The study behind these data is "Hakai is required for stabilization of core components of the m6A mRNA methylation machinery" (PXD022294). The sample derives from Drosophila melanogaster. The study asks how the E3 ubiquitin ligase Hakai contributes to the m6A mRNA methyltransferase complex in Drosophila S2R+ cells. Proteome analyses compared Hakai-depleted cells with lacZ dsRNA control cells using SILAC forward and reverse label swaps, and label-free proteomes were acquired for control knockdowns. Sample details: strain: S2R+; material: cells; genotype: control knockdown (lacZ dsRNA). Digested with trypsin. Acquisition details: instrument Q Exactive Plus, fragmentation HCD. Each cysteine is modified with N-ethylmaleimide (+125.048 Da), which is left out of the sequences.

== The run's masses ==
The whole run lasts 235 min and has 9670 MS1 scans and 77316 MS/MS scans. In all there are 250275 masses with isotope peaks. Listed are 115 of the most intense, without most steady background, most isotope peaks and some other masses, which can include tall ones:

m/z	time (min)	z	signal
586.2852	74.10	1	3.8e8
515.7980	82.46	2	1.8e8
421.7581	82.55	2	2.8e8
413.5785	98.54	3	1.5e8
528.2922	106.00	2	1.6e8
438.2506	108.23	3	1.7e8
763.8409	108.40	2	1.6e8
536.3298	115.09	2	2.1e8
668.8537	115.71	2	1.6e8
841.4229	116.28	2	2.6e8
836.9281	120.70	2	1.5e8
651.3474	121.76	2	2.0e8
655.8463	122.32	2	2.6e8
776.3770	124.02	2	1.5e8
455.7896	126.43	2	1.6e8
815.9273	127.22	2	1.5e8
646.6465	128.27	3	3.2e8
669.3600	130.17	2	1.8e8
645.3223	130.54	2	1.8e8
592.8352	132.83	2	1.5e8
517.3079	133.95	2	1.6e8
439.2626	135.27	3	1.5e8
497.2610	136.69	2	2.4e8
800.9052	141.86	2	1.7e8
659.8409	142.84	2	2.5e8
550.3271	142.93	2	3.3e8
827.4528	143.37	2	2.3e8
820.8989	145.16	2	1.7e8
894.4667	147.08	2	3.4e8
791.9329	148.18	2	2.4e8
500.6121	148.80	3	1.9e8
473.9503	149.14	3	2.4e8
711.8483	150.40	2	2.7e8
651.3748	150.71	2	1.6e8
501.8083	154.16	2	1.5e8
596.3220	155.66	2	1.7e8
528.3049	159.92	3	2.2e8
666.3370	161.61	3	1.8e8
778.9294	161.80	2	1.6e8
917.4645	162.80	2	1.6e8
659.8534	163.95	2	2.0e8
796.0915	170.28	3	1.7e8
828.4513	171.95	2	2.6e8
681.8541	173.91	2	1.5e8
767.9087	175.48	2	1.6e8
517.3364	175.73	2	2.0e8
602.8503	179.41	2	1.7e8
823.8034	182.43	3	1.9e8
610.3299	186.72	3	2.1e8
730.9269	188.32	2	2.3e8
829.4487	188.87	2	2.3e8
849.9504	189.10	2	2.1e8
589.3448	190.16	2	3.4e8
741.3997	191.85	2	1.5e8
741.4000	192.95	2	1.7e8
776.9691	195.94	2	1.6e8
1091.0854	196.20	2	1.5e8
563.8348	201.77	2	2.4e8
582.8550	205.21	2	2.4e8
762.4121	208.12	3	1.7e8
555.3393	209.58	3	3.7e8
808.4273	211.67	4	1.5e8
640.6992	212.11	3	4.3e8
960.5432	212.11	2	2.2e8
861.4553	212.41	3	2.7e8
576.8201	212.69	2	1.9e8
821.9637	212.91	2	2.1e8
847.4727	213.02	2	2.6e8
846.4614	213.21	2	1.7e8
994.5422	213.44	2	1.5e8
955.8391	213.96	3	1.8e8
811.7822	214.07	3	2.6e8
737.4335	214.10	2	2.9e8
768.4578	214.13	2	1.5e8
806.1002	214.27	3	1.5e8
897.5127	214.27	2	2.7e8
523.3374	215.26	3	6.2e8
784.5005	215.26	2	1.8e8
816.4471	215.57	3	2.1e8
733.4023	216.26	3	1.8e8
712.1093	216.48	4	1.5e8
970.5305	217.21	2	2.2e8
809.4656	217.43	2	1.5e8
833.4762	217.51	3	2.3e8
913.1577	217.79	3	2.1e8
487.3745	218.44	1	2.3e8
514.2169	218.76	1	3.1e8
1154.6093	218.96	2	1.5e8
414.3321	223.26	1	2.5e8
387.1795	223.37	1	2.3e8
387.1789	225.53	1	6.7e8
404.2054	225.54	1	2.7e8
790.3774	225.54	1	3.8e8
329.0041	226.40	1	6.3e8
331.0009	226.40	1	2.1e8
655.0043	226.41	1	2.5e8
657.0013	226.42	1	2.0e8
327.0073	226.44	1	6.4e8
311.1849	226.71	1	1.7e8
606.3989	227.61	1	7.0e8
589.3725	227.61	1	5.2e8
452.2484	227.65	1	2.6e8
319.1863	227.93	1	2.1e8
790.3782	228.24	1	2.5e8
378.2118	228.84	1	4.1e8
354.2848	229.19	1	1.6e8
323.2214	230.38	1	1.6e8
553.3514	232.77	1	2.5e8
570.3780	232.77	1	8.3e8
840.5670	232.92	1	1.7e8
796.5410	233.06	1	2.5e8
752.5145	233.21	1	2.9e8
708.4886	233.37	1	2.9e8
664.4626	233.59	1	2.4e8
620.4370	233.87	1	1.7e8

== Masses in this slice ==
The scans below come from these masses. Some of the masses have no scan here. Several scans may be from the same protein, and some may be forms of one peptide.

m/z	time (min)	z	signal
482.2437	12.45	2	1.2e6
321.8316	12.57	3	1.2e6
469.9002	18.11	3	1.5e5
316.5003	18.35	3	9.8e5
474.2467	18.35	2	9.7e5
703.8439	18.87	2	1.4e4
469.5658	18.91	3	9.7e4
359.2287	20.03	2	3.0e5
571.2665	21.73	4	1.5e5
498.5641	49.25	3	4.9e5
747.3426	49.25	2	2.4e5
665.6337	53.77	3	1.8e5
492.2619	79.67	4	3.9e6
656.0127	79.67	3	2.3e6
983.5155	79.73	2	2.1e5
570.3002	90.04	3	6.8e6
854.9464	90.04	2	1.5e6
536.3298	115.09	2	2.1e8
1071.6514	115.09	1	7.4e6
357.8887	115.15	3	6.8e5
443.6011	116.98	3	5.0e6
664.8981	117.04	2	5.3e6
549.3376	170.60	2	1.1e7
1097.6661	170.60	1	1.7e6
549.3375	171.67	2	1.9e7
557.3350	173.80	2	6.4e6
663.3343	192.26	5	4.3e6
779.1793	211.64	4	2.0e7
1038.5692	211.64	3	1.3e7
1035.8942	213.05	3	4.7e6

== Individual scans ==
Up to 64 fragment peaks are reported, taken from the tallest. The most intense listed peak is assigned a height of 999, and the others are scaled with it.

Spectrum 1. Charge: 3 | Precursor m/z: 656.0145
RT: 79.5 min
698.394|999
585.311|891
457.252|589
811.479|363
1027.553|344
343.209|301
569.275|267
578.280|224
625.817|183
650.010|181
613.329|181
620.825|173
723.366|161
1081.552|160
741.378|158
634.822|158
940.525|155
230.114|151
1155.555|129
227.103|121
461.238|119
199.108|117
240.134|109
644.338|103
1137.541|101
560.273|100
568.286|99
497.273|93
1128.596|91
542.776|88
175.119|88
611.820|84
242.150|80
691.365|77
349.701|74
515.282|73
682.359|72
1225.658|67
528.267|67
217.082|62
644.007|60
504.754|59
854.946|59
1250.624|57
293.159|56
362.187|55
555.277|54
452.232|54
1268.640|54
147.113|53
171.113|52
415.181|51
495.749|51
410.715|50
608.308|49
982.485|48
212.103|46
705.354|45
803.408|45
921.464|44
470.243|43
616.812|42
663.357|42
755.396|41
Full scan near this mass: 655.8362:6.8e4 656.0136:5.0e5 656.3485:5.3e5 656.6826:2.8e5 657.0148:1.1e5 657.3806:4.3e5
Putative peptide: EKKEPEPTSEILQNPAR
Estimated probability: 0.99
Runners-up: -
Source protein: 26S proteasome non-ATPase regulatory subunit 1 (Rpn2, Q9V3P6)
Peak assignments: 698.39 -> y6+, 585.31 -> y5+, 457.25 -> y4+, 811.48 -> y7+, 1027.55 -> y9+, 343.21 -> y3+, 569.28 -> b10-H2O++, 578.28 -> b10++, 625.82 -> b11-H2O++, 650.01 -> precursor-H2O+++, 613.33 -> y11++, 723.37 -> b6-H2O+, 741.38 -> b6+, 634.82 -> b11++, 940.53 -> y8+, 1155.56 -> b10+, 227.10 -> EP internal, 461.24 -> b8-H2O++, 199.11 -> PT internal, 240.13 -> b2-H2O+, 1137.54 -> b10-H2O+, 568.29 -> y5-NH3+, 497.27 -> b4-H2O+, 1128.60 -> y10+, 175.12 -> y1+, 242.15 -> LQ internal, 691.37 -> b12++, 349.70 -> y6++, 515.28 -> b4+, 682.36 -> b12-H2O++, 1225.66 -> y11+, 528.27 -> PTSEI internal, 217.08 -> SE internal, 504.75 -> b9-H2O++, 854.95 -> y15++, 1250.62 -> b11-H2O+, 293.16 -> y5++, 362.19 -> b6-H2O++, 1268.64 -> b11+, 171.11 -> PT-CO internal, 415.18 -> EPTS internal, 410.72 -> b7-H2O++, 212.10 -> NP internal, 803.41 -> b14-H2O++, 921.46 -> b8-H2O+, 470.24 -> b8++, 755.40 -> b13++

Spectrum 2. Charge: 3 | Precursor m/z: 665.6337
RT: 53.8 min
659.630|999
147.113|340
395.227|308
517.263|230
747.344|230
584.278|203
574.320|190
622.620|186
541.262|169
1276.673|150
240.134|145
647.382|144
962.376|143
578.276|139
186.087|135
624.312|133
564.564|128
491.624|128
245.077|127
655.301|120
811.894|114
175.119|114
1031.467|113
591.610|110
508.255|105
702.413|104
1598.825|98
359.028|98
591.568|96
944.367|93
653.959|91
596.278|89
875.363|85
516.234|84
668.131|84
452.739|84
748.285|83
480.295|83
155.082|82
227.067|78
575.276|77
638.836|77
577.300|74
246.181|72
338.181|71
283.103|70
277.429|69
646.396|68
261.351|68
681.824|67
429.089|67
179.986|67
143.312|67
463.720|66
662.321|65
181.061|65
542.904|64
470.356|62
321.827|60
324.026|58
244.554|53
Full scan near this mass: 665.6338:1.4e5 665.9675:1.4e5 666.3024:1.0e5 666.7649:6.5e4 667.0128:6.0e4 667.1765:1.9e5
Putative peptide: EDEKMDVDEDSKEGAAVK
Estimated probability: 0.99
Runners-up: -
Source protein: 26S proteasome non-ATPase regulatory subunit 1 (Rpn2, Q9V3P6)
Peak assignments: 659.63 -> precursor-H2O+++, 147.11 -> y1+, 395.23 -> y8++, 517.26 -> y10++, 747.34 -> y14++, 584.28 -> y16+++, 574.32 -> y6+, 622.62 -> y17+++, 541.26 -> y15+++, 962.38 -> b8+, 624.31 -> y12++, 245.08 -> b2+, 508.26 -> y10-H2O++, 702.41 -> y7+, 944.37 -> b8-H2O+, 875.36 -> b16++, 452.74 -> y9++, 748.29 -> b6+, 227.07 -> b2-H2O+, 246.18 -> y2+, 681.82 -> y13++

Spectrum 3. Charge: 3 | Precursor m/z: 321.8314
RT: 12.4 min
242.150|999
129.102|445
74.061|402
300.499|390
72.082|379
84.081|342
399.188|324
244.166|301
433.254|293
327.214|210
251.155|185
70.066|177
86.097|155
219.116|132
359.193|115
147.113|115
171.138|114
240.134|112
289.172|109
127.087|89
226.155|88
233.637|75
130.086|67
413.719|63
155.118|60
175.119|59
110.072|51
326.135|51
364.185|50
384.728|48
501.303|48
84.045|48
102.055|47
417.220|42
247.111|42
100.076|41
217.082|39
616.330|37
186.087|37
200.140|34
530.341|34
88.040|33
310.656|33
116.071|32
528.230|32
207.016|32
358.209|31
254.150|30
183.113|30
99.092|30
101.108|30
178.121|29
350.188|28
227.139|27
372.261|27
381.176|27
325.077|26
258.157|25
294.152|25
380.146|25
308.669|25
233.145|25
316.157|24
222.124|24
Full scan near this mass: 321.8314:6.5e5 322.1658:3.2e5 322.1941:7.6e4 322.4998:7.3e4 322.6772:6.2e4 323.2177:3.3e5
Putative peptide: M(ox)VTDEKPK
Estimated probability: 0.99
Runners-up: -
Source protein: 26S proteasome non-ATPase regulatory subunit 1 (Rpn2, Q9V3P6)
Peak assignments: 242.15 -> y4-H2O++, 129.10 -> y1-H2O+, 74.06 -> y1++, 300.50 -> precursor-CH4SO+++, 72.08 -> Imm-V, 84.08 -> Imm-K-NH3, 399.19 -> b4-CH4SO+, 244.17 -> y2+, 251.16 -> y4++, 70.07 -> Imm-P, 219.12 -> a2+, 359.19 -> y6++, 147.11 -> y1+, 226.16 -> y2-H2O+, 130.09 -> y1-NH3+, 501.30 -> y4+, 84.05 -> Imm-E-H2O, 102.06 -> Imm-E, 247.11 -> b2+, 217.08 -> TD internal, 616.33 -> y5+, 88.04 -> Imm-D, 528.23 -> b5-CH4SO+, 183.11 -> b2-CH4SO+, 101.11 -> Imm-K, 178.12 -> y3-NH3++, 350.19 -> y6-H2O++, 227.14 -> y2-NH3+, 372.26 -> y3+, 308.67 -> y5++, 316.16 -> precursor-NH3+++

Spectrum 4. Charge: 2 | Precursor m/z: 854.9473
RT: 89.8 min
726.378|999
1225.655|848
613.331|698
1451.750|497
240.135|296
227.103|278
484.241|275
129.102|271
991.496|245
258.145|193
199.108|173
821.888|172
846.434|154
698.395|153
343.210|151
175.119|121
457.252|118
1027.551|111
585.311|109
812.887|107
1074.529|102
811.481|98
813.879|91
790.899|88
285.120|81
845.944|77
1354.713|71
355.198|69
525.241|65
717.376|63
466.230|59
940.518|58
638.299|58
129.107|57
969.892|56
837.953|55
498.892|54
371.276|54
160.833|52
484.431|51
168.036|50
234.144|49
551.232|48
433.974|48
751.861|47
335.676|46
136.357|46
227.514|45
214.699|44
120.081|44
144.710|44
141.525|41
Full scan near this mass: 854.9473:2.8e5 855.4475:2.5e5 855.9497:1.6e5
Compared with scan 1, this peptide measures about 257.14 Da lighter. Shared peaks include that scan's y4+, y5+, y6+, y7+, y8+, y9+, y11+ and y11++. Shifted by that mass, divided by the ion's charge: scan 1's b4+ to 258.15 (b2+ here), b6+ to 484.24 (b4+ here), y15++ to 726.38 (y13++ here).
Putative peptide: KEPEPTSEILQNPAR
Estimated probability: 0.99
Runners-up: -
Source protein: 26S proteasome non-ATPase regulatory subunit 1 (Rpn2, Q9V3P6)
Peak assignments: 726.38 -> y13++, 1225.66 -> y11+, 613.33 -> y11++, 1451.75 -> y13+, 240.14 -> b2-H2O+, 227.10 -> EP internal, 484.24 -> b4+, 258.15 -> b2+, 199.11 -> PT internal, 846.43 -> precursor-NH3++, 698.40 -> y6+, 343.21 -> y3+, 175.12 -> y1+, 457.25 -> y4+, 1027.55 -> y9+, 585.31 -> y5+, 811.48 -> y7+, 790.90 -> y14++, 845.94 -> precursor-H2O++, 355.20 -> b3+, 717.38 -> y13-H2O++, 466.23 -> b4-H2O+, 940.52 -> y8+

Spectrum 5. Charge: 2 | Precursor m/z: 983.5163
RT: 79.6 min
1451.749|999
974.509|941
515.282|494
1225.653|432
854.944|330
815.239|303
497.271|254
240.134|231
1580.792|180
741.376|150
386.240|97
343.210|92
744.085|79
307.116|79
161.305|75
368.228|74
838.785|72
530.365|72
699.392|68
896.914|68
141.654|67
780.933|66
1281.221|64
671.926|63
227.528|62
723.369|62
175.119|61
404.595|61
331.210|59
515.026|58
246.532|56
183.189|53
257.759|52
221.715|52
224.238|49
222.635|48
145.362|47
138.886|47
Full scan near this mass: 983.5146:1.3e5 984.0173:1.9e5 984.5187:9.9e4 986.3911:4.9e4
The same neutral mass as scan 1, in a different charge state and at about the same time. Recurring here: that scan's b4+, b6+, y1+, y3+, y11+ and y15++.
Putative peptide: EKKEPEPTSEILQNPAR
Estimated probability: 0.90
Runners-up: -
Source protein: 26S proteasome non-ATPase regulatory subunit 1 (Rpn2, Q9V3P6)
Peak assignments: 1451.75 -> y13+, 974.51 -> precursor-H2O++, 515.28 -> b4+, 1225.65 -> y11+, 854.94 -> y15++, 497.27 -> b4-H2O+, 240.13 -> b2-H2O+, 1580.79 -> y14+, 741.38 -> b6+, 386.24 -> b3+, 343.21 -> y3+, 368.23 -> b3-H2O+, 723.37 -> b6-H2O+, 175.12 -> y1+

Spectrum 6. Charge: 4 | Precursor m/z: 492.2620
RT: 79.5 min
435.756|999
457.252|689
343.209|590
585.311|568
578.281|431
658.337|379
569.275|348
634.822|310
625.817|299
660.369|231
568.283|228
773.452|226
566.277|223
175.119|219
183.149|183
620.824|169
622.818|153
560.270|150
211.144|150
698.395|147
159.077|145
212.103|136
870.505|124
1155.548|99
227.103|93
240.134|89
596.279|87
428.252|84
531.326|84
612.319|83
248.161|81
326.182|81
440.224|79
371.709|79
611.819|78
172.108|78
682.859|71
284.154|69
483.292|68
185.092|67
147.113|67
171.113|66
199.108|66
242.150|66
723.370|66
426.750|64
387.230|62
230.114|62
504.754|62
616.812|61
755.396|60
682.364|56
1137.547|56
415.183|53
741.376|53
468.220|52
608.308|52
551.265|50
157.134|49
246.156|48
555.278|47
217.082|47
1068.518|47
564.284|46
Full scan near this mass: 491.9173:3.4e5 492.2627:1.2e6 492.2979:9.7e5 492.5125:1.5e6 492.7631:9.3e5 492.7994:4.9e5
The same neutral mass as scan 5, at another charge and at about the same time. Shared peaks include that scan's b6+, y1+ and y3+.
Putative peptide: EKKEPEPTSEILQNPAR
Estimated probability: 0.99
Runners-up: -
Source protein: 26S proteasome non-ATPase regulatory subunit 1 (Rpn2, Q9V3P6)
Peak assignments: 457.25 -> y4+, 343.21 -> y3+, 585.31 -> y5+, 578.28 -> b10++, 569.28 -> b10-H2O++, 634.82 -> b11++, 625.82 -> b11-H2O++, 568.28 -> y5-NH3+, 175.12 -> y1+, 698.40 -> y6+, 212.10 -> NP internal, 1155.55 -> b10+, 227.10 -> EP internal, 240.13 -> b2-H2O+, 326.18 -> y3-NH3+, 440.22 -> y4-NH3+, 172.11 -> y3++, 682.86 -> b12-H2O++ 13C, 483.29 -> KKEP internal, 171.11 -> PT-CO internal, 199.11 -> PT internal, 242.15 -> LQ internal, 723.37 -> b6-H2O+, 504.75 -> b9-H2O++, 755.40 -> b13++, 682.36 -> b12-H2O++, 1137.55 -> b10-H2O+, 415.18 -> EPTS internal, 741.38 -> b6+, 246.16 -> y2+, 217.08 -> SE internal
Another precursor seems to contribute: LPIEIRDK, 2+, precursor 492.30. Ions: 147.11 -> y1+, 211.14 -> b2+, 531.33 -> y4+, 660.37 -> y5+, 773.45 -> y6+, 870.51 -> y7+

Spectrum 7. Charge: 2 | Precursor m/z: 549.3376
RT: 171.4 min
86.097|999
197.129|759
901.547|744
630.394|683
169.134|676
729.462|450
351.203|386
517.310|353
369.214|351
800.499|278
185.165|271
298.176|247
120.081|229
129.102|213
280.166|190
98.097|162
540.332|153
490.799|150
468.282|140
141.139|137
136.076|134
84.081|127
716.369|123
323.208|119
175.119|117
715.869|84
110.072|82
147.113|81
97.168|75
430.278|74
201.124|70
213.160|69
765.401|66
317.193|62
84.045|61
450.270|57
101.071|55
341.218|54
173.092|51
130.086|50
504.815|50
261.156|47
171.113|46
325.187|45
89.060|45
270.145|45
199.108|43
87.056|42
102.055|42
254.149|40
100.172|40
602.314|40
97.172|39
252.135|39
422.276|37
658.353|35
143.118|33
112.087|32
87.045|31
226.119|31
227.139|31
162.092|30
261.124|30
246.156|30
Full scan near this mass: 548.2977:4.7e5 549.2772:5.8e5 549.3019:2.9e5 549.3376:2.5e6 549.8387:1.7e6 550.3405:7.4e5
Putative peptide: (+26)-VATAVLSIAAR
Estimated probability: 0.80
Runners-up: none of these (prob. 0.20)
Source protein: 26S proteasome non-ATPase regulatory subunit 1 (Rpn2, Q9V3P6), if the peptide is right
Peak assignments: 86.10 -> Imm-L/I, 197.13 -> b2+, 901.55 -> y9+, 630.39 -> y6+, 169.13 -> a2+, 729.46 -> y7+, 351.20 -> b4-H2O+, 517.31 -> y5+, 369.21 -> b4+, 800.50 -> y8+, 185.17 -> VL-CO internal, 298.18 -> b3+, 280.17 -> b3-H2O+, 98.10 -> a1+, 540.33 -> precursor-H2O++, 468.28 -> b5+, 175.12 -> y1+, 430.28 -> y4+, 201.12 -> LS internal, 213.16 -> VL internal, 317.19 -> y3+, 450.27 -> b5-H2O+, 341.22 -> a4+, 173.09 -> AT internal, 171.11 -> AV internal, 143.12 -> AV-CO internal, 112.09 -> Imm-R-NH3, 246.16 -> y2+

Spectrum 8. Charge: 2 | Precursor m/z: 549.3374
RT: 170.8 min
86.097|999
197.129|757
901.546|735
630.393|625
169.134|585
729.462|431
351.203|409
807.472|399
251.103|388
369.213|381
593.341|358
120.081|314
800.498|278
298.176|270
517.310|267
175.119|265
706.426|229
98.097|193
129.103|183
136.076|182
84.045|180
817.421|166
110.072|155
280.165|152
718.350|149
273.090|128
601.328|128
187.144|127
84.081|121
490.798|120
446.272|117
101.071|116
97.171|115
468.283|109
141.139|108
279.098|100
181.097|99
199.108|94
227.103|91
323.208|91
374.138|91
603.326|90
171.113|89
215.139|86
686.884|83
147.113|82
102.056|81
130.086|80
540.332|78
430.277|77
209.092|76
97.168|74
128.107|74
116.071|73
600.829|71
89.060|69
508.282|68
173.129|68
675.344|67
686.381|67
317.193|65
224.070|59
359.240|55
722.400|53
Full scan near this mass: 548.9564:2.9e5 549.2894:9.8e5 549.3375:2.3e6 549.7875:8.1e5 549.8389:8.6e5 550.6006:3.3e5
Putative peptide: (+26)-VATAVLSIAAR
Estimated probability: 0.85
Runners-up: none of these (prob. 0.15)
Source protein: 26S proteasome non-ATPase regulatory subunit 1 (Rpn2, Q9V3P6)
Peak assignments: 86.10 -> Imm-L/I, 197.13 -> b2+, 901.55 -> y9+, 630.39 -> y6+, 169.13 -> a2+, 729.46 -> y7+, 351.20 -> b4-H2O+, 369.21 -> b4+, 800.50 -> y8+, 298.18 -> b3+, 517.31 -> y5+, 175.12 -> y1+, 98.10 -> a1+, 280.17 -> b3-H2O+, 468.28 -> b5+, 171.11 -> AV internal, 540.33 -> precursor-H2O++, 430.28 -> y4+, 317.19 -> y3+

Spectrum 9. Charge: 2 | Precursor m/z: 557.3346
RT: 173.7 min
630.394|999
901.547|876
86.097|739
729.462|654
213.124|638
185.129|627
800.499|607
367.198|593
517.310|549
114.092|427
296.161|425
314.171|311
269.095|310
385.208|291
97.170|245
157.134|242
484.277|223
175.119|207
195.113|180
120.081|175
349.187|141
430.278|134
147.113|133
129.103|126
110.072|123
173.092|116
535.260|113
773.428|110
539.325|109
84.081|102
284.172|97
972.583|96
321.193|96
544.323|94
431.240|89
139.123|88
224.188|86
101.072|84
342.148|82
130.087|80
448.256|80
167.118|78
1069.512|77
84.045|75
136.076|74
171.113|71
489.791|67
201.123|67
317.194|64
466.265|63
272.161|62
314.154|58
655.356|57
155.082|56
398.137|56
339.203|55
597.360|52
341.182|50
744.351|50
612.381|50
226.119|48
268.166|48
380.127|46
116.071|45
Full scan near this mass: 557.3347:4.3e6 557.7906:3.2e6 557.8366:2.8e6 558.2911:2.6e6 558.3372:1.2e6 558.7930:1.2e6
Compared with scan 8, the neutral mass is about 15.99 Da heavier. Shared peaks include scan 8's y1+, y3+, y4+, y5+, y6+, y7+, y8+ and y9+. Moved by the same mass: scan 8's b2+ to 213.12, b3+ to 314.17, b4+ to 385.21, b5+ to 484.28.
Putative peptide: (ac)-VATAVLSIAAR
Estimated probability: 0.85
Runners-up: none of these (prob. 0.15)
Source protein: 26S proteasome non-ATPase regulatory subunit 1 (Rpn2, Q9V3P6)
Peak assignments: 630.39 -> y6+, 901.55 -> y9+, 86.10 -> Imm-L/I, 729.46 -> y7+, 213.12 -> b2+, 185.13 -> a2+, 800.50 -> y8+, 367.20 -> b4-H2O+, 517.31 -> y5+, 114.09 -> a1+, 296.16 -> b3-H2O+, 314.17 -> b3+, 385.21 -> b4+, 484.28 -> b5+, 175.12 -> y1+, 195.11 -> b2-H2O+, 430.28 -> y4+, 173.09 -> AT internal, 972.58 -> y10+, 171.11 -> AV internal, 201.12 -> LS internal, 317.19 -> y3+, 466.27 -> b5-H2O+, 272.16 -> TAV internal, 155.08 -> AT-H2O internal, 597.36 -> b6+, 612.38 -> y6-H2O+

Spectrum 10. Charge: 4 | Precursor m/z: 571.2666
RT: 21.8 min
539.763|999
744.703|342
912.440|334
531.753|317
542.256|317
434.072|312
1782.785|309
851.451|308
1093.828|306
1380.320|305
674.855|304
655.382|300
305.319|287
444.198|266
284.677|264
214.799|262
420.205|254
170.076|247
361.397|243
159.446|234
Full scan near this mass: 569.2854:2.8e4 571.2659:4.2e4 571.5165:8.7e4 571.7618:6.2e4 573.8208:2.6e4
Putative peptide: unidentified

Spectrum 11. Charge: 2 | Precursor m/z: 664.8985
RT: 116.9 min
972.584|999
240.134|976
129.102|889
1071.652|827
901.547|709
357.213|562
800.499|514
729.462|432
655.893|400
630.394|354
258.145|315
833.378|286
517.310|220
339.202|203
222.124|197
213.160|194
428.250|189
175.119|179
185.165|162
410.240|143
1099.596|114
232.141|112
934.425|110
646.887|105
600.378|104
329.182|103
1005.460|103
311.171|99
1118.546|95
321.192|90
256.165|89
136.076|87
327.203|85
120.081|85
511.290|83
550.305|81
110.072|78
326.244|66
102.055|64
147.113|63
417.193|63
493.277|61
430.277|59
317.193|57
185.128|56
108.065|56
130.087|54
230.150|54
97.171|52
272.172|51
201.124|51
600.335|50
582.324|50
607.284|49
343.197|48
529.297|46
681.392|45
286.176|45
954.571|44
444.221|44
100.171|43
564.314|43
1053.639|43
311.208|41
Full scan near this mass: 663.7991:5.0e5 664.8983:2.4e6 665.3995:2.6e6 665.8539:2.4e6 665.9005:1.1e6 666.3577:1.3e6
Compared with scan 9, the neutral mass is about 215.13 Da heavier. Shared peaks include scan 9's y3+, y4+, y5+, y6+, y7+, y8+, y9+ and y10+. Shifted by that mass: scan 9's b2+ to 428.25 (b4+ here), b3+ to 529.30 (b5+ here), b4+ to 600.34 (b6+ here).
Putative peptide: EKVATAVLSIAAR
Estimated probability: 0.99
Runners-up: -
Source protein: 26S proteasome non-ATPase regulatory subunit 1 (Rpn2, Q9V3P6)
Peak assignments: 972.58 -> y10+, 240.13 -> b2-H2O+, 1071.65 -> y11+, 901.55 -> y9+, 357.21 -> b3+, 800.50 -> y8+, 729.46 -> y7+, 655.89 -> precursor-H2O++, 630.39 -> y6+, 258.15 -> b2+, 517.31 -> y5+, 339.20 -> b3-H2O+, 213.16 -> VL internal, 428.25 -> b4+, 175.12 -> y1+, 185.17 -> VL-CO internal, 410.24 -> b4-H2O+, 600.38 -> y12++, 256.17 -> IAA internal, 511.29 -> b5-H2O+, 102.06 -> a1+, 430.28 -> y4+, 317.19 -> y3+, 185.13 -> IA internal, 230.15 -> a2+, 201.12 -> LS internal, 600.34 -> b6+, 582.32 -> b6-H2O+, 343.20 -> VATA internal, 529.30 -> b5+, 681.39 -> b7-H2O+, 954.57 -> y10-H2O+, 1053.64 -> y11-H2O+

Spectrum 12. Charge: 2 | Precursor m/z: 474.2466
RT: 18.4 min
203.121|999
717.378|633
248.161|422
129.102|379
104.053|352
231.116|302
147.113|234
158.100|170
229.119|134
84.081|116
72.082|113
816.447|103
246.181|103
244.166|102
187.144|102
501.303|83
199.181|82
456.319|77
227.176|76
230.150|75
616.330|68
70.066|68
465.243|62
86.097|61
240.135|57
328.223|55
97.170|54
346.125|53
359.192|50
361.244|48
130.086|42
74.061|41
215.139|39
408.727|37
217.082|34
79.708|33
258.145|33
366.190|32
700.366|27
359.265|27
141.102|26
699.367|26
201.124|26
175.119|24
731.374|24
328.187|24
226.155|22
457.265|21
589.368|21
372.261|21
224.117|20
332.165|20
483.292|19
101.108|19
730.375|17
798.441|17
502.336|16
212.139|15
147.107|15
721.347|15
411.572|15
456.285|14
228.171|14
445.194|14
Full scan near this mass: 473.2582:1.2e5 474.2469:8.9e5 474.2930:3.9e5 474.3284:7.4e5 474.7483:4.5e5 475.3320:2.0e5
Relative to scan 3, this peptide measures about 15.99 Da lighter. Recurring here: that scan's y1+, y2+, y3+, y4+, y5+ and y6++. Shifted by that mass: scan 3's b2+ to 231.12.
Putative peptide: MVTDEKPK
Estimated probability: 0.99
Runners-up: -
Source protein: 26S proteasome non-ATPase regulatory subunit 1 (Rpn2, Q9V3P6)
Peak assignments: 203.12 -> a2+, 717.38 -> y6+, 129.10 -> y1-H2O+, 104.05 -> Imm-M, 231.12 -> b2+, 147.11 -> y1+, 84.08 -> Imm-K-NH3, 72.08 -> Imm-V, 816.45 -> y7+, 244.17 -> y2+, 501.30 -> y4+, 230.15 -> EK-CO internal, 616.33 -> y5+, 70.07 -> Imm-P, 465.24 -> precursor-H2O++, 240.14 -> EK-H2O internal, 346.13 -> TDE internal, 359.19 -> y6++, 130.09 -> y1-NH3+, 74.06 -> Imm-T, 408.73 -> y7++, 217.08 -> TD internal, 258.15 -> EK internal, 699.37 -> y6-H2O+, 201.12 -> VT internal, 226.16 -> y2-H2O+, 372.26 -> y3+, 332.17 -> b3+, 483.29 -> y4-H2O+, 101.11 -> Imm-K, 798.44 -> y7-H2O+, 445.19 -> VTDE internal

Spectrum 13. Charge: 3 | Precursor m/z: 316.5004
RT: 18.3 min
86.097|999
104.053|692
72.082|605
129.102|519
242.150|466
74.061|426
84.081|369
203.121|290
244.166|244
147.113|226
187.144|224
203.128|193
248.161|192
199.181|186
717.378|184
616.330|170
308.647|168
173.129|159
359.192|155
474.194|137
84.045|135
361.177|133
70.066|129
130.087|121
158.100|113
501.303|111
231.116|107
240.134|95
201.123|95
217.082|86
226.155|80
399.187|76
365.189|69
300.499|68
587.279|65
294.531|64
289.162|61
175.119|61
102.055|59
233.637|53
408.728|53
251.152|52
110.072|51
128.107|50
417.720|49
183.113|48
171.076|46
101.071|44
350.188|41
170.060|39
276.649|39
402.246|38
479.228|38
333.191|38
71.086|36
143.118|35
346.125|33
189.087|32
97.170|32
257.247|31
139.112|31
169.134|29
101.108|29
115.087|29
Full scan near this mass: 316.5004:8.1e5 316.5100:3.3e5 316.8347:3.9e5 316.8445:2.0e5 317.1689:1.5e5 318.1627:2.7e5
Same neutral mass as scan 12, at another charge and at about the same time. Shared peaks include that scan's b2+, y1+, y2+, y4+, y5+, y6+, y6++ and y7++.
Putative peptide: MVTDEKPK
Estimated probability: 0.99
Runners-up: -
Source protein: 26S proteasome non-ATPase regulatory subunit 1 (Rpn2, Q9V3P6)
Peak assignments: 104.05 -> Imm-M, 72.08 -> Imm-V, 129.10 -> y1-H2O+, 242.15 -> y4-H2O++, 74.06 -> y1++, 84.08 -> Imm-K-NH3, 203.12 -> a2+, 244.17 -> y2+, 147.11 -> y1+, 717.38 -> y6+, 616.33 -> y5+, 173.13 -> VT-CO internal, 359.19 -> y6++, 84.05 -> Imm-E-H2O, 70.07 -> Imm-P, 130.09 -> y1-NH3+, 501.30 -> y4+, 231.12 -> b2+, 201.12 -> VT internal, 217.08 -> TD internal, 226.16 -> y2-H2O+, 102.06 -> Imm-E, 408.73 -> y7++, 251.15 -> y4++, 183.11 -> VT-H2O internal, 350.19 -> y6-H2O++, 346.13 -> TDE internal, 189.09 -> TD-CO internal, 101.11 -> Imm-K

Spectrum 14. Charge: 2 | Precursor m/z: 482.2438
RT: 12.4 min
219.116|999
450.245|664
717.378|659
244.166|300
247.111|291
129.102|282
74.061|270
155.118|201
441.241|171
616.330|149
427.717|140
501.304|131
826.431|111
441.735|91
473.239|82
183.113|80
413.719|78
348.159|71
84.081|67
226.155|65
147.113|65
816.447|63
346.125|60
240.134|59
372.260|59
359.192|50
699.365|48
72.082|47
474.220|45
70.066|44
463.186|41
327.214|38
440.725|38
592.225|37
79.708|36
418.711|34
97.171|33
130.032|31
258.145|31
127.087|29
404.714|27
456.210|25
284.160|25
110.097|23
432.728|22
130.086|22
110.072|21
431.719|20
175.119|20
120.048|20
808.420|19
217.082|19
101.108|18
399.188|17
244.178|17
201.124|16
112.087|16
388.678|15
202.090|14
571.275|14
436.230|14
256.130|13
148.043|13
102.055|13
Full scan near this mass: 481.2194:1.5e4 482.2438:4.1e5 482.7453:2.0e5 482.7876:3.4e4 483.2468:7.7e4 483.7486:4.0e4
The same neutral mass as scan 3, at another charge and at about the same time. Recurring here: that scan's b2+, y1+, y2+, y3+, y4+, y5+ and y6++.
Putative peptide: M(ox)VTDEKPK
Estimated probability: 0.99
Runners-up: -
Source protein: 26S proteasome non-ATPase regulatory subunit 1 (Rpn2, Q9V3P6)
Peak assignments: 219.12 -> a2+, 450.25 -> precursor-CH4SO++, 717.38 -> y6+, 244.17 -> y2+, 247.11 -> b2+, 129.10 -> y1-H2O+, 74.06 -> Imm-T, 616.33 -> y5+, 501.30 -> y4+, 473.24 -> precursor-H2O++, 183.11 -> b2-CH4SO+, 348.16 -> b3+, 84.08 -> Imm-K-NH3, 226.16 -> y2-H2O+, 147.11 -> y1+, 816.45 -> y7+, 346.13 -> TDE internal, 240.13 -> EK-H2O internal, 372.26 -> y3+, 359.19 -> y6++, 699.37 -> y6-H2O+, 72.08 -> Imm-V, 474.22 -> TDEK internal, 70.07 -> Imm-P, 463.19 -> b4+, 592.23 -> b5+, 258.15 -> EK internal, 284.16 -> b3-CH4SO+, 130.09 -> y1-NH3+, 120.05 -> a1+, 217.08 -> TD internal, 101.11 -> Imm-K, 399.19 -> b4-CH4SO+, 201.12 -> VT internal, 102.06 -> Imm-E

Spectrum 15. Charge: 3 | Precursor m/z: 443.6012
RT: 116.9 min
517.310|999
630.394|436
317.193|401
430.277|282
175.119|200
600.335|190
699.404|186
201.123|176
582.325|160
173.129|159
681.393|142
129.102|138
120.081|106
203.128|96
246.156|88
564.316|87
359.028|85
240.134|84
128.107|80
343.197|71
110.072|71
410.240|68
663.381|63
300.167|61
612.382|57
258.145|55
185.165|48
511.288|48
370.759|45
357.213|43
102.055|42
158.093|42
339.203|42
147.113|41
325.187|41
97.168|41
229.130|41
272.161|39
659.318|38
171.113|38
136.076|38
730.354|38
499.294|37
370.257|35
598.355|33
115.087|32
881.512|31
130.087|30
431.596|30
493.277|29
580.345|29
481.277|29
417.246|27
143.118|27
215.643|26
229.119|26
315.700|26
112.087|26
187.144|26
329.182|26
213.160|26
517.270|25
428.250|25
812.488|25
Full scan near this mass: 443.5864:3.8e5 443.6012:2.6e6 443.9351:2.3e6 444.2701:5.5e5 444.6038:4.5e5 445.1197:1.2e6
Same neutral mass as scan 11, at another charge and at about the same time. The peaks in common include scan 11's b3+, b4+, b6+, y1+, y3+, y4+, y5+ and y6+.
Putative peptide: EKVATAVLSIAAR
Estimated probability: 0.99
Runners-up: -
Source protein: 26S proteasome non-ATPase regulatory subunit 1 (Rpn2, Q9V3P6)
Peak assignments: 517.31 -> y5+, 630.39 -> y6+, 317.19 -> y3+, 430.28 -> y4+, 175.12 -> y1+, 600.34 -> b6+, 699.40 -> b7+, 201.12 -> LS internal, 582.33 -> b6-H2O+, 173.13 -> LS-CO internal, 681.39 -> b7-H2O+, 246.16 -> y2+, 240.13 -> b2-H2O+, 343.20 -> VATA internal, 410.24 -> b4-H2O+, 300.17 -> y3-NH3+, 612.38 -> y6-H2O+, 258.15 -> b2+, 185.17 -> VL-CO internal, 511.29 -> b5-H2O+, 357.21 -> b3+, 102.06 -> a1+, 158.09 -> y1-NH3+, 339.20 -> b3-H2O+, 229.13 -> y2-NH3+, 272.16 -> VAT internal, 171.11 -> VA internal, 499.29 -> y5-H2O+, 881.51 -> b9-H2O+, 143.12 -> VA-CO internal, 215.64 -> y4++, 315.70 -> y6++, 112.09 -> Imm-R-NH3, 213.16 -> VL internal, 428.25 -> b4+, 812.49 -> b8+

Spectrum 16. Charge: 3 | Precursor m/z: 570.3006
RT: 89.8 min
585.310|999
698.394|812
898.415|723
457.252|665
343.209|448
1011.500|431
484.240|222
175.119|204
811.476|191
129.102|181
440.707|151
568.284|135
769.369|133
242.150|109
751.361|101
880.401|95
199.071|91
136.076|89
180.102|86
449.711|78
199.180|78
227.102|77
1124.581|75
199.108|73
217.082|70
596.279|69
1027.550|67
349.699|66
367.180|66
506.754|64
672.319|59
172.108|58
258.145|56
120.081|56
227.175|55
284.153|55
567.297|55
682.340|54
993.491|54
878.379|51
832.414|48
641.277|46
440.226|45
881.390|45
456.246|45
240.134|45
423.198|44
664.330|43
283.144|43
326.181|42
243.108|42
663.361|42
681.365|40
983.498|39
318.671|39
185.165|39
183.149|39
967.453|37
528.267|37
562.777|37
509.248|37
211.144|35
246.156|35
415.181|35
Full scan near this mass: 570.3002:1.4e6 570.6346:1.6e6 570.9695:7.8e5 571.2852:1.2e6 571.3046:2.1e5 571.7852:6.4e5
The same neutral mass as scan 4, in a different charge state and at about the same time. The peaks in common include scan 4's b4+, y1+, y3+, y4+, y5+, y6+, y7+ and y9+.
Putative peptide: KEPEPTSEILQNPAR
Estimated probability: 0.99
Runners-up: -
Source protein: 26S proteasome non-ATPase regulatory subunit 1 (Rpn2, Q9V3P6)
Peak assignments: 585.31 -> y5+, 698.39 -> y6+, 898.42 -> b8+, 457.25 -> y4+, 343.21 -> y3+, 1011.50 -> b9+, 484.24 -> b4+, 175.12 -> y1+, 811.48 -> y7+, 440.71 -> b8-H2O++, 568.28 -> y5-NH3+, 769.37 -> b7+, 242.15 -> LQ internal, 751.36 -> b7-H2O+, 880.40 -> b8-H2O+, 199.07 -> SE-H2O internal, 449.71 -> b8++, 199.18 -> IL-CO internal, 227.10 -> EP internal, 1124.58 -> b10+, 199.11 -> PT internal, 217.08 -> SE internal, 1027.55 -> y9+, 349.70 -> y6++, 172.11 -> y3++, 258.15 -> b2+, 227.18 -> IL internal, 682.34 -> b6+, 993.49 -> b9-H2O+, 641.28 -> PEPTSE internal, 440.23 -> y4-NH3+, 881.39 -> b8-NH3+, 456.25 -> a4+, 240.13 -> b2-H2O+, 664.33 -> b6-H2O+, 326.18 -> y3-NH3+, 243.11 -> QN internal, 681.37 -> y6-NH3+, 983.50 -> a9+, 528.27 -> PTSEI internal, 246.16 -> y2+, 415.18 -> EPTS internal

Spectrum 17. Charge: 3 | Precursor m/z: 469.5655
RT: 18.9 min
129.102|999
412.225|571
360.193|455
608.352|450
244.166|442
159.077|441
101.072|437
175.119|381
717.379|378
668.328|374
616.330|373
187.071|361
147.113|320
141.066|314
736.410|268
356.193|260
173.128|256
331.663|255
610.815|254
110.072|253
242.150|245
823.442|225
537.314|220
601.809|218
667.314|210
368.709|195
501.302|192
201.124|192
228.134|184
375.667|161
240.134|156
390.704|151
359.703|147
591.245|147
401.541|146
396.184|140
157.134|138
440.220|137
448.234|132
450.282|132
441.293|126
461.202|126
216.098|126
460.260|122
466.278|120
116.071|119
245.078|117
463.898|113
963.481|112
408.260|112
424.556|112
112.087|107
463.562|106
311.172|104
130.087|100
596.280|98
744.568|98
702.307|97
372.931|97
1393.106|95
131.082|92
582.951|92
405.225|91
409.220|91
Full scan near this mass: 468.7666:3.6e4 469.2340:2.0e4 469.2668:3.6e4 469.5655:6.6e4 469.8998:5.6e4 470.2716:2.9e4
Against scan 14, the neutral mass is about 443.20 Da heavier. Shared peaks include scan 14's y1+, y2+, y4+, y5+ and y6+.
Putative peptide: ADEKM(ox)VTDEKPK
Estimated probability: 0.99
Runners-up: -
Source protein: 26S proteasome non-ATPase regulatory subunit 1 (Rpn2, Q9V3P6)
Peak assignments: 129.10 -> y1-H2O+, 244.17 -> y2+, 159.08 -> a2+, 717.38 -> y6+, 668.33 -> y11++, 616.33 -> y5+, 187.07 -> b2+, 147.11 -> y1+, 610.82 -> y10++, 242.15 -> y4-H2O++, 601.81 -> y10-H2O++, 501.30 -> y4+, 591.25 -> b5+, 396.18 -> b7++, 448.23 -> precursor-CH4SO+++, 463.90 -> precursor-H2O+++ 13C, 963.48 -> y8+, 463.56 -> precursor-H2O+++, 130.09 -> y1-NH3+
Another precursor seems to contribute: LSQAAYRK, 2+, precursor 468.77. Ions: 201.12 -> b2+, 466.28 -> y3+, 537.31 -> y4+, 608.35 -> y5+, 736.41 -> y6+, 823.44 -> y7+

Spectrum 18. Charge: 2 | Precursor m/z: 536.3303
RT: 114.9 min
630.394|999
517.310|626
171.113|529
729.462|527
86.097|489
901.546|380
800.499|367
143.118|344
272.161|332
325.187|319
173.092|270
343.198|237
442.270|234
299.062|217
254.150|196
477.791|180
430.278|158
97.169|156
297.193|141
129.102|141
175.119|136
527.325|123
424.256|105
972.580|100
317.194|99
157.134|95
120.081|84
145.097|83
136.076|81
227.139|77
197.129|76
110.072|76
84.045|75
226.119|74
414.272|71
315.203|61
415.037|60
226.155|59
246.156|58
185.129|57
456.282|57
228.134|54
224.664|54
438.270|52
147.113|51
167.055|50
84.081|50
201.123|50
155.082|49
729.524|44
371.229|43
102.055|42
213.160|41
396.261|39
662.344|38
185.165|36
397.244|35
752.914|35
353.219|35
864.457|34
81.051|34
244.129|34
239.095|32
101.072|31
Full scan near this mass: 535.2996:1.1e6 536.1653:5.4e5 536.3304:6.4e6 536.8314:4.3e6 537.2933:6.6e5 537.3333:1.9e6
Compared with scan 8, this peptide measures about 26.01 Da lighter. Shared peaks include scan 8's y1+, y3+, y4+, y5+, y6+, y7+, y8+ and y9+. Shifted by that mass: that scan's b2+ to 171.11, b3+ to 272.16, b4+ to 343.20, b5+ to 442.27.
Putative peptide: VATAVLSIAAR
Estimated probability: 0.99
Runners-up: -
Source protein: 26S proteasome non-ATPase regulatory subunit 1 (Rpn2, Q9V3P6)
Peak assignments: 630.39 -> y6+, 517.31 -> y5+, 171.11 -> b2+, 729.46 -> y7+, 86.10 -> Imm-L/I, 901.55 -> y9+, 800.50 -> y8+, 143.12 -> a2+, 272.16 -> b3+, 325.19 -> b4-H2O+, 173.09 -> AT internal, 343.20 -> b4+, 442.27 -> b5+, 254.15 -> b3-H2O+, 477.79 -> y10-H2O++, 430.28 -> y4+, 175.12 -> y1+, 527.33 -> precursor-H2O++, 424.26 -> b5-H2O+, 972.58 -> y10+, 317.19 -> y3+, 157.13 -> IA-CO internal, 145.10 -> AT-CO internal, 226.12 -> ATA-H2O internal, 414.27 -> a5+, 315.20 -> a4+, 246.16 -> y2+, 185.13 -> IA internal, 201.12 -> LS internal, 155.08 -> AT-H2O internal, 371.23 -> AVLS internal, 213.16 -> VL internal, 185.17 -> VL-CO internal, 244.13 -> ATA internal

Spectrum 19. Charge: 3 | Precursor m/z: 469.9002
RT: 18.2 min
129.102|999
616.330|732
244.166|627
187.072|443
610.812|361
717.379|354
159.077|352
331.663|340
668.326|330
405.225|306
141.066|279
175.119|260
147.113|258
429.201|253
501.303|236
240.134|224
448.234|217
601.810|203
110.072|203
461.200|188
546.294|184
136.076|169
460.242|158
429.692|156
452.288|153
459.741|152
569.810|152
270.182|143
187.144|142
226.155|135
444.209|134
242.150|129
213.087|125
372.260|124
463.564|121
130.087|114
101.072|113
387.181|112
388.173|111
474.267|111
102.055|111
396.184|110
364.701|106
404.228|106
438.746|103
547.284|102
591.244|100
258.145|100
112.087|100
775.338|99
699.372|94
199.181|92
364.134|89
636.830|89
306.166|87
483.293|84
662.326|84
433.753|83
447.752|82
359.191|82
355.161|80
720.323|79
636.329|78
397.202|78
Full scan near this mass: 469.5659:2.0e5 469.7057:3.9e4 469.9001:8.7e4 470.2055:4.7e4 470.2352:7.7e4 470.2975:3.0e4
Putative peptide: ADEKM(ox)VTDEKPK as its M+1 isotope
Estimated probability: 0.99
Runners-up: -
Source protein: 26S proteasome non-ATPase regulatory subunit 1 (Rpn2, Q9V3P6)
Peak assignments: 129.10 -> y1-H2O+, 616.33 -> y5+, 244.17 -> y2+, 187.07 -> b2+, 610.81 -> y10++, 717.38 -> y6+, 159.08 -> a2+, 668.33 -> y11++, 147.11 -> y1+, 501.30 -> y4+, 240.13 -> EK-H2O internal, 448.23 -> precursor-CH4SO+++, 601.81 -> y10-H2O++, 546.29 -> y9++, 226.16 -> y2-H2O+, 444.21 -> b4+, 242.15 -> y4-H2O++, 372.26 -> y3+, 463.56 -> precursor-H2O+++, 130.09 -> y1-NH3+, 387.18 -> b7-H2O++, 102.06 -> Imm-E, 396.18 -> b7++, 591.24 -> b5+, 258.15 -> EK internal, 699.37 -> y6-H2O+, 636.83 -> y11-CH4SO++ 13C, 483.29 -> y4-H2O+, 359.19 -> y6++, 636.33 -> y11-CH4SO++

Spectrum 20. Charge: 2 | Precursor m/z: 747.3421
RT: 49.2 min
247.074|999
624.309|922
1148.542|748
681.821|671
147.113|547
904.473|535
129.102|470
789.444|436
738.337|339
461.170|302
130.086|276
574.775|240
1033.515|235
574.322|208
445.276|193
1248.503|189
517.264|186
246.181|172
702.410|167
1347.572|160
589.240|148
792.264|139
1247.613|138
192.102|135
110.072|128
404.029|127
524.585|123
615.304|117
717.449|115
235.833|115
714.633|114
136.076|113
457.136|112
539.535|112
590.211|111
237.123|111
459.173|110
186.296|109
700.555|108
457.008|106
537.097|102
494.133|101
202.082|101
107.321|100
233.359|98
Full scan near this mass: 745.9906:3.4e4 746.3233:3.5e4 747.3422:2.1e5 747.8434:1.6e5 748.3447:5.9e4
Compared with scan 2, this peptide measures about 501.21 Da lighter. Shared peaks include scan 2's y1+, y2+, y6+, y7+, y10++, y12++ and y13++. Moved by the same mass: scan 2's b6+ to 247.07 (b2+ here), b8+ to 461.17 (b4+ here).
Putative peptide: MDVDEDSKEGAAVK
Estimated probability: 0.99
Runners-up: -
Source protein: 26S proteasome non-ATPase regulatory subunit 1 (Rpn2, Q9V3P6)
Peak assignments: 247.07 -> b2+, 624.31 -> y12++, 1148.54 -> y11+, 681.82 -> y13++, 147.11 -> y1+, 904.47 -> y9+, 129.10 -> y1-H2O+, 789.44 -> y8+, 738.34 -> precursor-H2O++, 461.17 -> b4+, 130.09 -> y1-NH3+, 574.78 -> y11++, 1033.52 -> y10+, 574.32 -> y6+, 445.28 -> y5+, 1248.50 -> b12+, 517.26 -> y10++, 246.18 -> y2+, 702.41 -> y7+, 1347.57 -> b13+, 589.24 -> b11++, 792.26 -> b7+, 1247.61 -> y12+, 615.30 -> y12-H2O++, 590.21 -> b5+, 459.17 -> DVDE internal

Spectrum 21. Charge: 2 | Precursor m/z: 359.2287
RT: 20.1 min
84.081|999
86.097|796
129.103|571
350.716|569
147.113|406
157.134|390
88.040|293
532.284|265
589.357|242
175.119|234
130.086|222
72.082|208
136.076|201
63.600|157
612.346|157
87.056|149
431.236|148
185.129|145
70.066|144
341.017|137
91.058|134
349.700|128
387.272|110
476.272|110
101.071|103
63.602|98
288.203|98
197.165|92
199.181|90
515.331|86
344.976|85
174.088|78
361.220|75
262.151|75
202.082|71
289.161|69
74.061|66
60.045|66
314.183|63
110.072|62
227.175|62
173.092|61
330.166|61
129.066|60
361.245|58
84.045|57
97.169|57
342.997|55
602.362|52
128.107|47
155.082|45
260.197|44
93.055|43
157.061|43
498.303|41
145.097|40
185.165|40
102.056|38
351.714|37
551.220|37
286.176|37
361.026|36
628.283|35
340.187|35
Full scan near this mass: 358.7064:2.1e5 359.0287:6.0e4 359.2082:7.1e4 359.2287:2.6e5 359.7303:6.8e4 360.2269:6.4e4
Putative peptide: unassigned

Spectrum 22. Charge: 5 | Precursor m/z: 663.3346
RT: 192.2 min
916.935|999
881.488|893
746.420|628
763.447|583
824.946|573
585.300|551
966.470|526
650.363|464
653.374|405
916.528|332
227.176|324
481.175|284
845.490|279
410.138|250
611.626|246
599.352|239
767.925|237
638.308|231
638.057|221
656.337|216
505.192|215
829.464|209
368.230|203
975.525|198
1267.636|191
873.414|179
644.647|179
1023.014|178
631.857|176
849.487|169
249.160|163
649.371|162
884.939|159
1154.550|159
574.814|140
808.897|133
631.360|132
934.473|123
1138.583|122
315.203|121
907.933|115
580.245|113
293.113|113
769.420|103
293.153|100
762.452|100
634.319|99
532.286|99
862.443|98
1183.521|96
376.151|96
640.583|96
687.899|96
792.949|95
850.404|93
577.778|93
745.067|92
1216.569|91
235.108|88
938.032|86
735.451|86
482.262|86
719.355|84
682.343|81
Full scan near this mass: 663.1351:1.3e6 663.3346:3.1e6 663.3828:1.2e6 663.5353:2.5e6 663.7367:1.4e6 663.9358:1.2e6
Putative peptide: no confident match

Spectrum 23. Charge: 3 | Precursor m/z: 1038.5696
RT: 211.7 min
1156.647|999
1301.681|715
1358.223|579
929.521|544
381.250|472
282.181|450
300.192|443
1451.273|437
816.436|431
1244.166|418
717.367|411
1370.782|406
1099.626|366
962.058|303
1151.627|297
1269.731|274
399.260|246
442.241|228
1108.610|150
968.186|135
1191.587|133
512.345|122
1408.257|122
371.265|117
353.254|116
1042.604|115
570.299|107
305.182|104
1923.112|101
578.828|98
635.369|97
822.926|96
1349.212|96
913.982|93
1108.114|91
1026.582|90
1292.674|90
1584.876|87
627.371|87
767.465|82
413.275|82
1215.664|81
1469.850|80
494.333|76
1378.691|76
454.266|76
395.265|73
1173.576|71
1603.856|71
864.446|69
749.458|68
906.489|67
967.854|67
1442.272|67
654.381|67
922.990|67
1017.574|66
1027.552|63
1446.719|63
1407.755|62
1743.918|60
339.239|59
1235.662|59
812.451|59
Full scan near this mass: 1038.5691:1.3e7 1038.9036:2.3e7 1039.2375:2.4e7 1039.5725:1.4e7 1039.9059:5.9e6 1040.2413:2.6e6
Putative peptide: VLSVIDGQSYEPLKDVTIGGIIVFQHTGK
Estimated probability: 0.99
Runners-up: -
Source protein: 26S proteasome non-ATPase regulatory subunit 1 (Rpn2, Q9V3P6)
Peak assignments: 1156.65 -> y11+, 1301.68 -> y24++, 1358.22 -> y25++, 929.52 -> y8+, 381.25 -> b4-H2O+, 282.18 -> b3-H2O+, 300.19 -> b3+, 1451.27 -> y27++, 816.44 -> y7+, 1244.17 -> y23++, 717.37 -> y6+, 1370.78 -> y13+, 1099.63 -> y10+, 962.06 -> y18++, 1151.63 -> y21++, 1269.73 -> y12+, 399.26 -> b4+, 442.24 -> y4+, 1108.61 -> y20++ 13C, 968.19 -> y27+++ 13C, 1191.59 -> b11+, 512.35 -> b5+, 1408.26 -> y26++ 13C, 371.27 -> a4+, 1042.60 -> y9+, 570.30 -> y5+, 305.18 -> y3+, 1923.11 -> y18+, 578.83 -> y11++, 635.37 -> y12++, 822.93 -> b15++, 1349.21 -> y25-H2O++, 913.98 -> b17-H2O++, 1108.11 -> y20++, 1026.58 -> y19++, 1292.67 -> y24-H2O++, 1584.88 -> y15+, 627.37 -> b6+, 413.28 -> LSVI internal, 1215.66 -> y22++, 1469.85 -> y14+, 494.33 -> b5-H2O+, 454.27 -> PLKD internal, 1173.58 -> b11-H2O+, 967.85 -> y27+++, 1442.27 -> y27-H2O++, 654.38 -> PLKDVT internal, 922.99 -> b17++, 1017.57 -> y19-H2O++, 1027.55 -> b20-H2O++, 1407.76 -> y26++, 1743.92 -> b16+, 339.24 -> PLK internal, 1235.66 -> y23-NH3++, 812.45 -> b8+

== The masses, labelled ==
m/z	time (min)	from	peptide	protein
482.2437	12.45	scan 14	M(ox)VTDEKPK	Rpn2
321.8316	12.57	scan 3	M(ox)VTDEKPK	Rpn2
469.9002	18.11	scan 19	ADEKM(ox)VTDEKPK as its M+1 isotope	Rpn2
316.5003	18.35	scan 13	MVTDEKPK	Rpn2
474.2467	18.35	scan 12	MVTDEKPK	Rpn2
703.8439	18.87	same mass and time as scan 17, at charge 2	ADEKM(ox)VTDEKPK	Rpn2
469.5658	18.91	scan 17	ADEKM(ox)VTDEKPK	Rpn2
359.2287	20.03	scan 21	unassigned	-
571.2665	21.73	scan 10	unassigned	-
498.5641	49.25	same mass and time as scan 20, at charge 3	MDVDEDSKEGAAVK	Rpn2
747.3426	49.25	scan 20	MDVDEDSKEGAAVK	Rpn2
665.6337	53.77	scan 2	EDEKMDVDEDSKEGAAVK	Rpn2
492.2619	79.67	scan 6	EKKEPEPTSEILQNPAR	Rpn2
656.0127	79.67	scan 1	EKKEPEPTSEILQNPAR	Rpn2
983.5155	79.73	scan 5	EKKEPEPTSEILQNPAR	Rpn2
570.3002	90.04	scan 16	KEPEPTSEILQNPAR	Rpn2
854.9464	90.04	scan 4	KEPEPTSEILQNPAR	Rpn2
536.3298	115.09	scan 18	VATAVLSIAAR	Rpn2
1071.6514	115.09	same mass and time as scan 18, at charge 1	VATAVLSIAAR	Rpn2
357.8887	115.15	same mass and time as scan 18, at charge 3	VATAVLSIAAR	Rpn2
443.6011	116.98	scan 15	EKVATAVLSIAAR	Rpn2
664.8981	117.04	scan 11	EKVATAVLSIAAR	Rpn2
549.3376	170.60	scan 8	(+26)-VATAVLSIAAR	Rpn2
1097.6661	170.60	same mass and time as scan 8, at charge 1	(+26)-VATAVLSIAAR	Rpn2
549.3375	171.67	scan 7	(+26)-VATAVLSIAAR (uncertain)	Rpn2, if the peptide is right
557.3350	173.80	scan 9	(ac)-VATAVLSIAAR	Rpn2
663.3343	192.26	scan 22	unassigned	-
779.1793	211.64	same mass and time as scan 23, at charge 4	VLSVIDGQSYEPLKDVTIGGIIVFQHTGK	Rpn2
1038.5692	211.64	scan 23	VLSVIDGQSYEPLKDVTIGGIIVFQHTGK	Rpn2
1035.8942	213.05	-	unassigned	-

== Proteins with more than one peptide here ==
- Scans 1, 2, 3, 4, 5, 6, 8, 9, 11, 12, 13, 14, 15, 16, 17, 18, 19, 20 and 23: 9 peptides of 26S proteasome non-ATPase regulatory subunit 1 (Rpn2, Q9V3P6). These scans cover residues 842-854, 865-882, 889-900, 934-950 and 958-986 of its 1020 residues. Scan 7 may belong here too.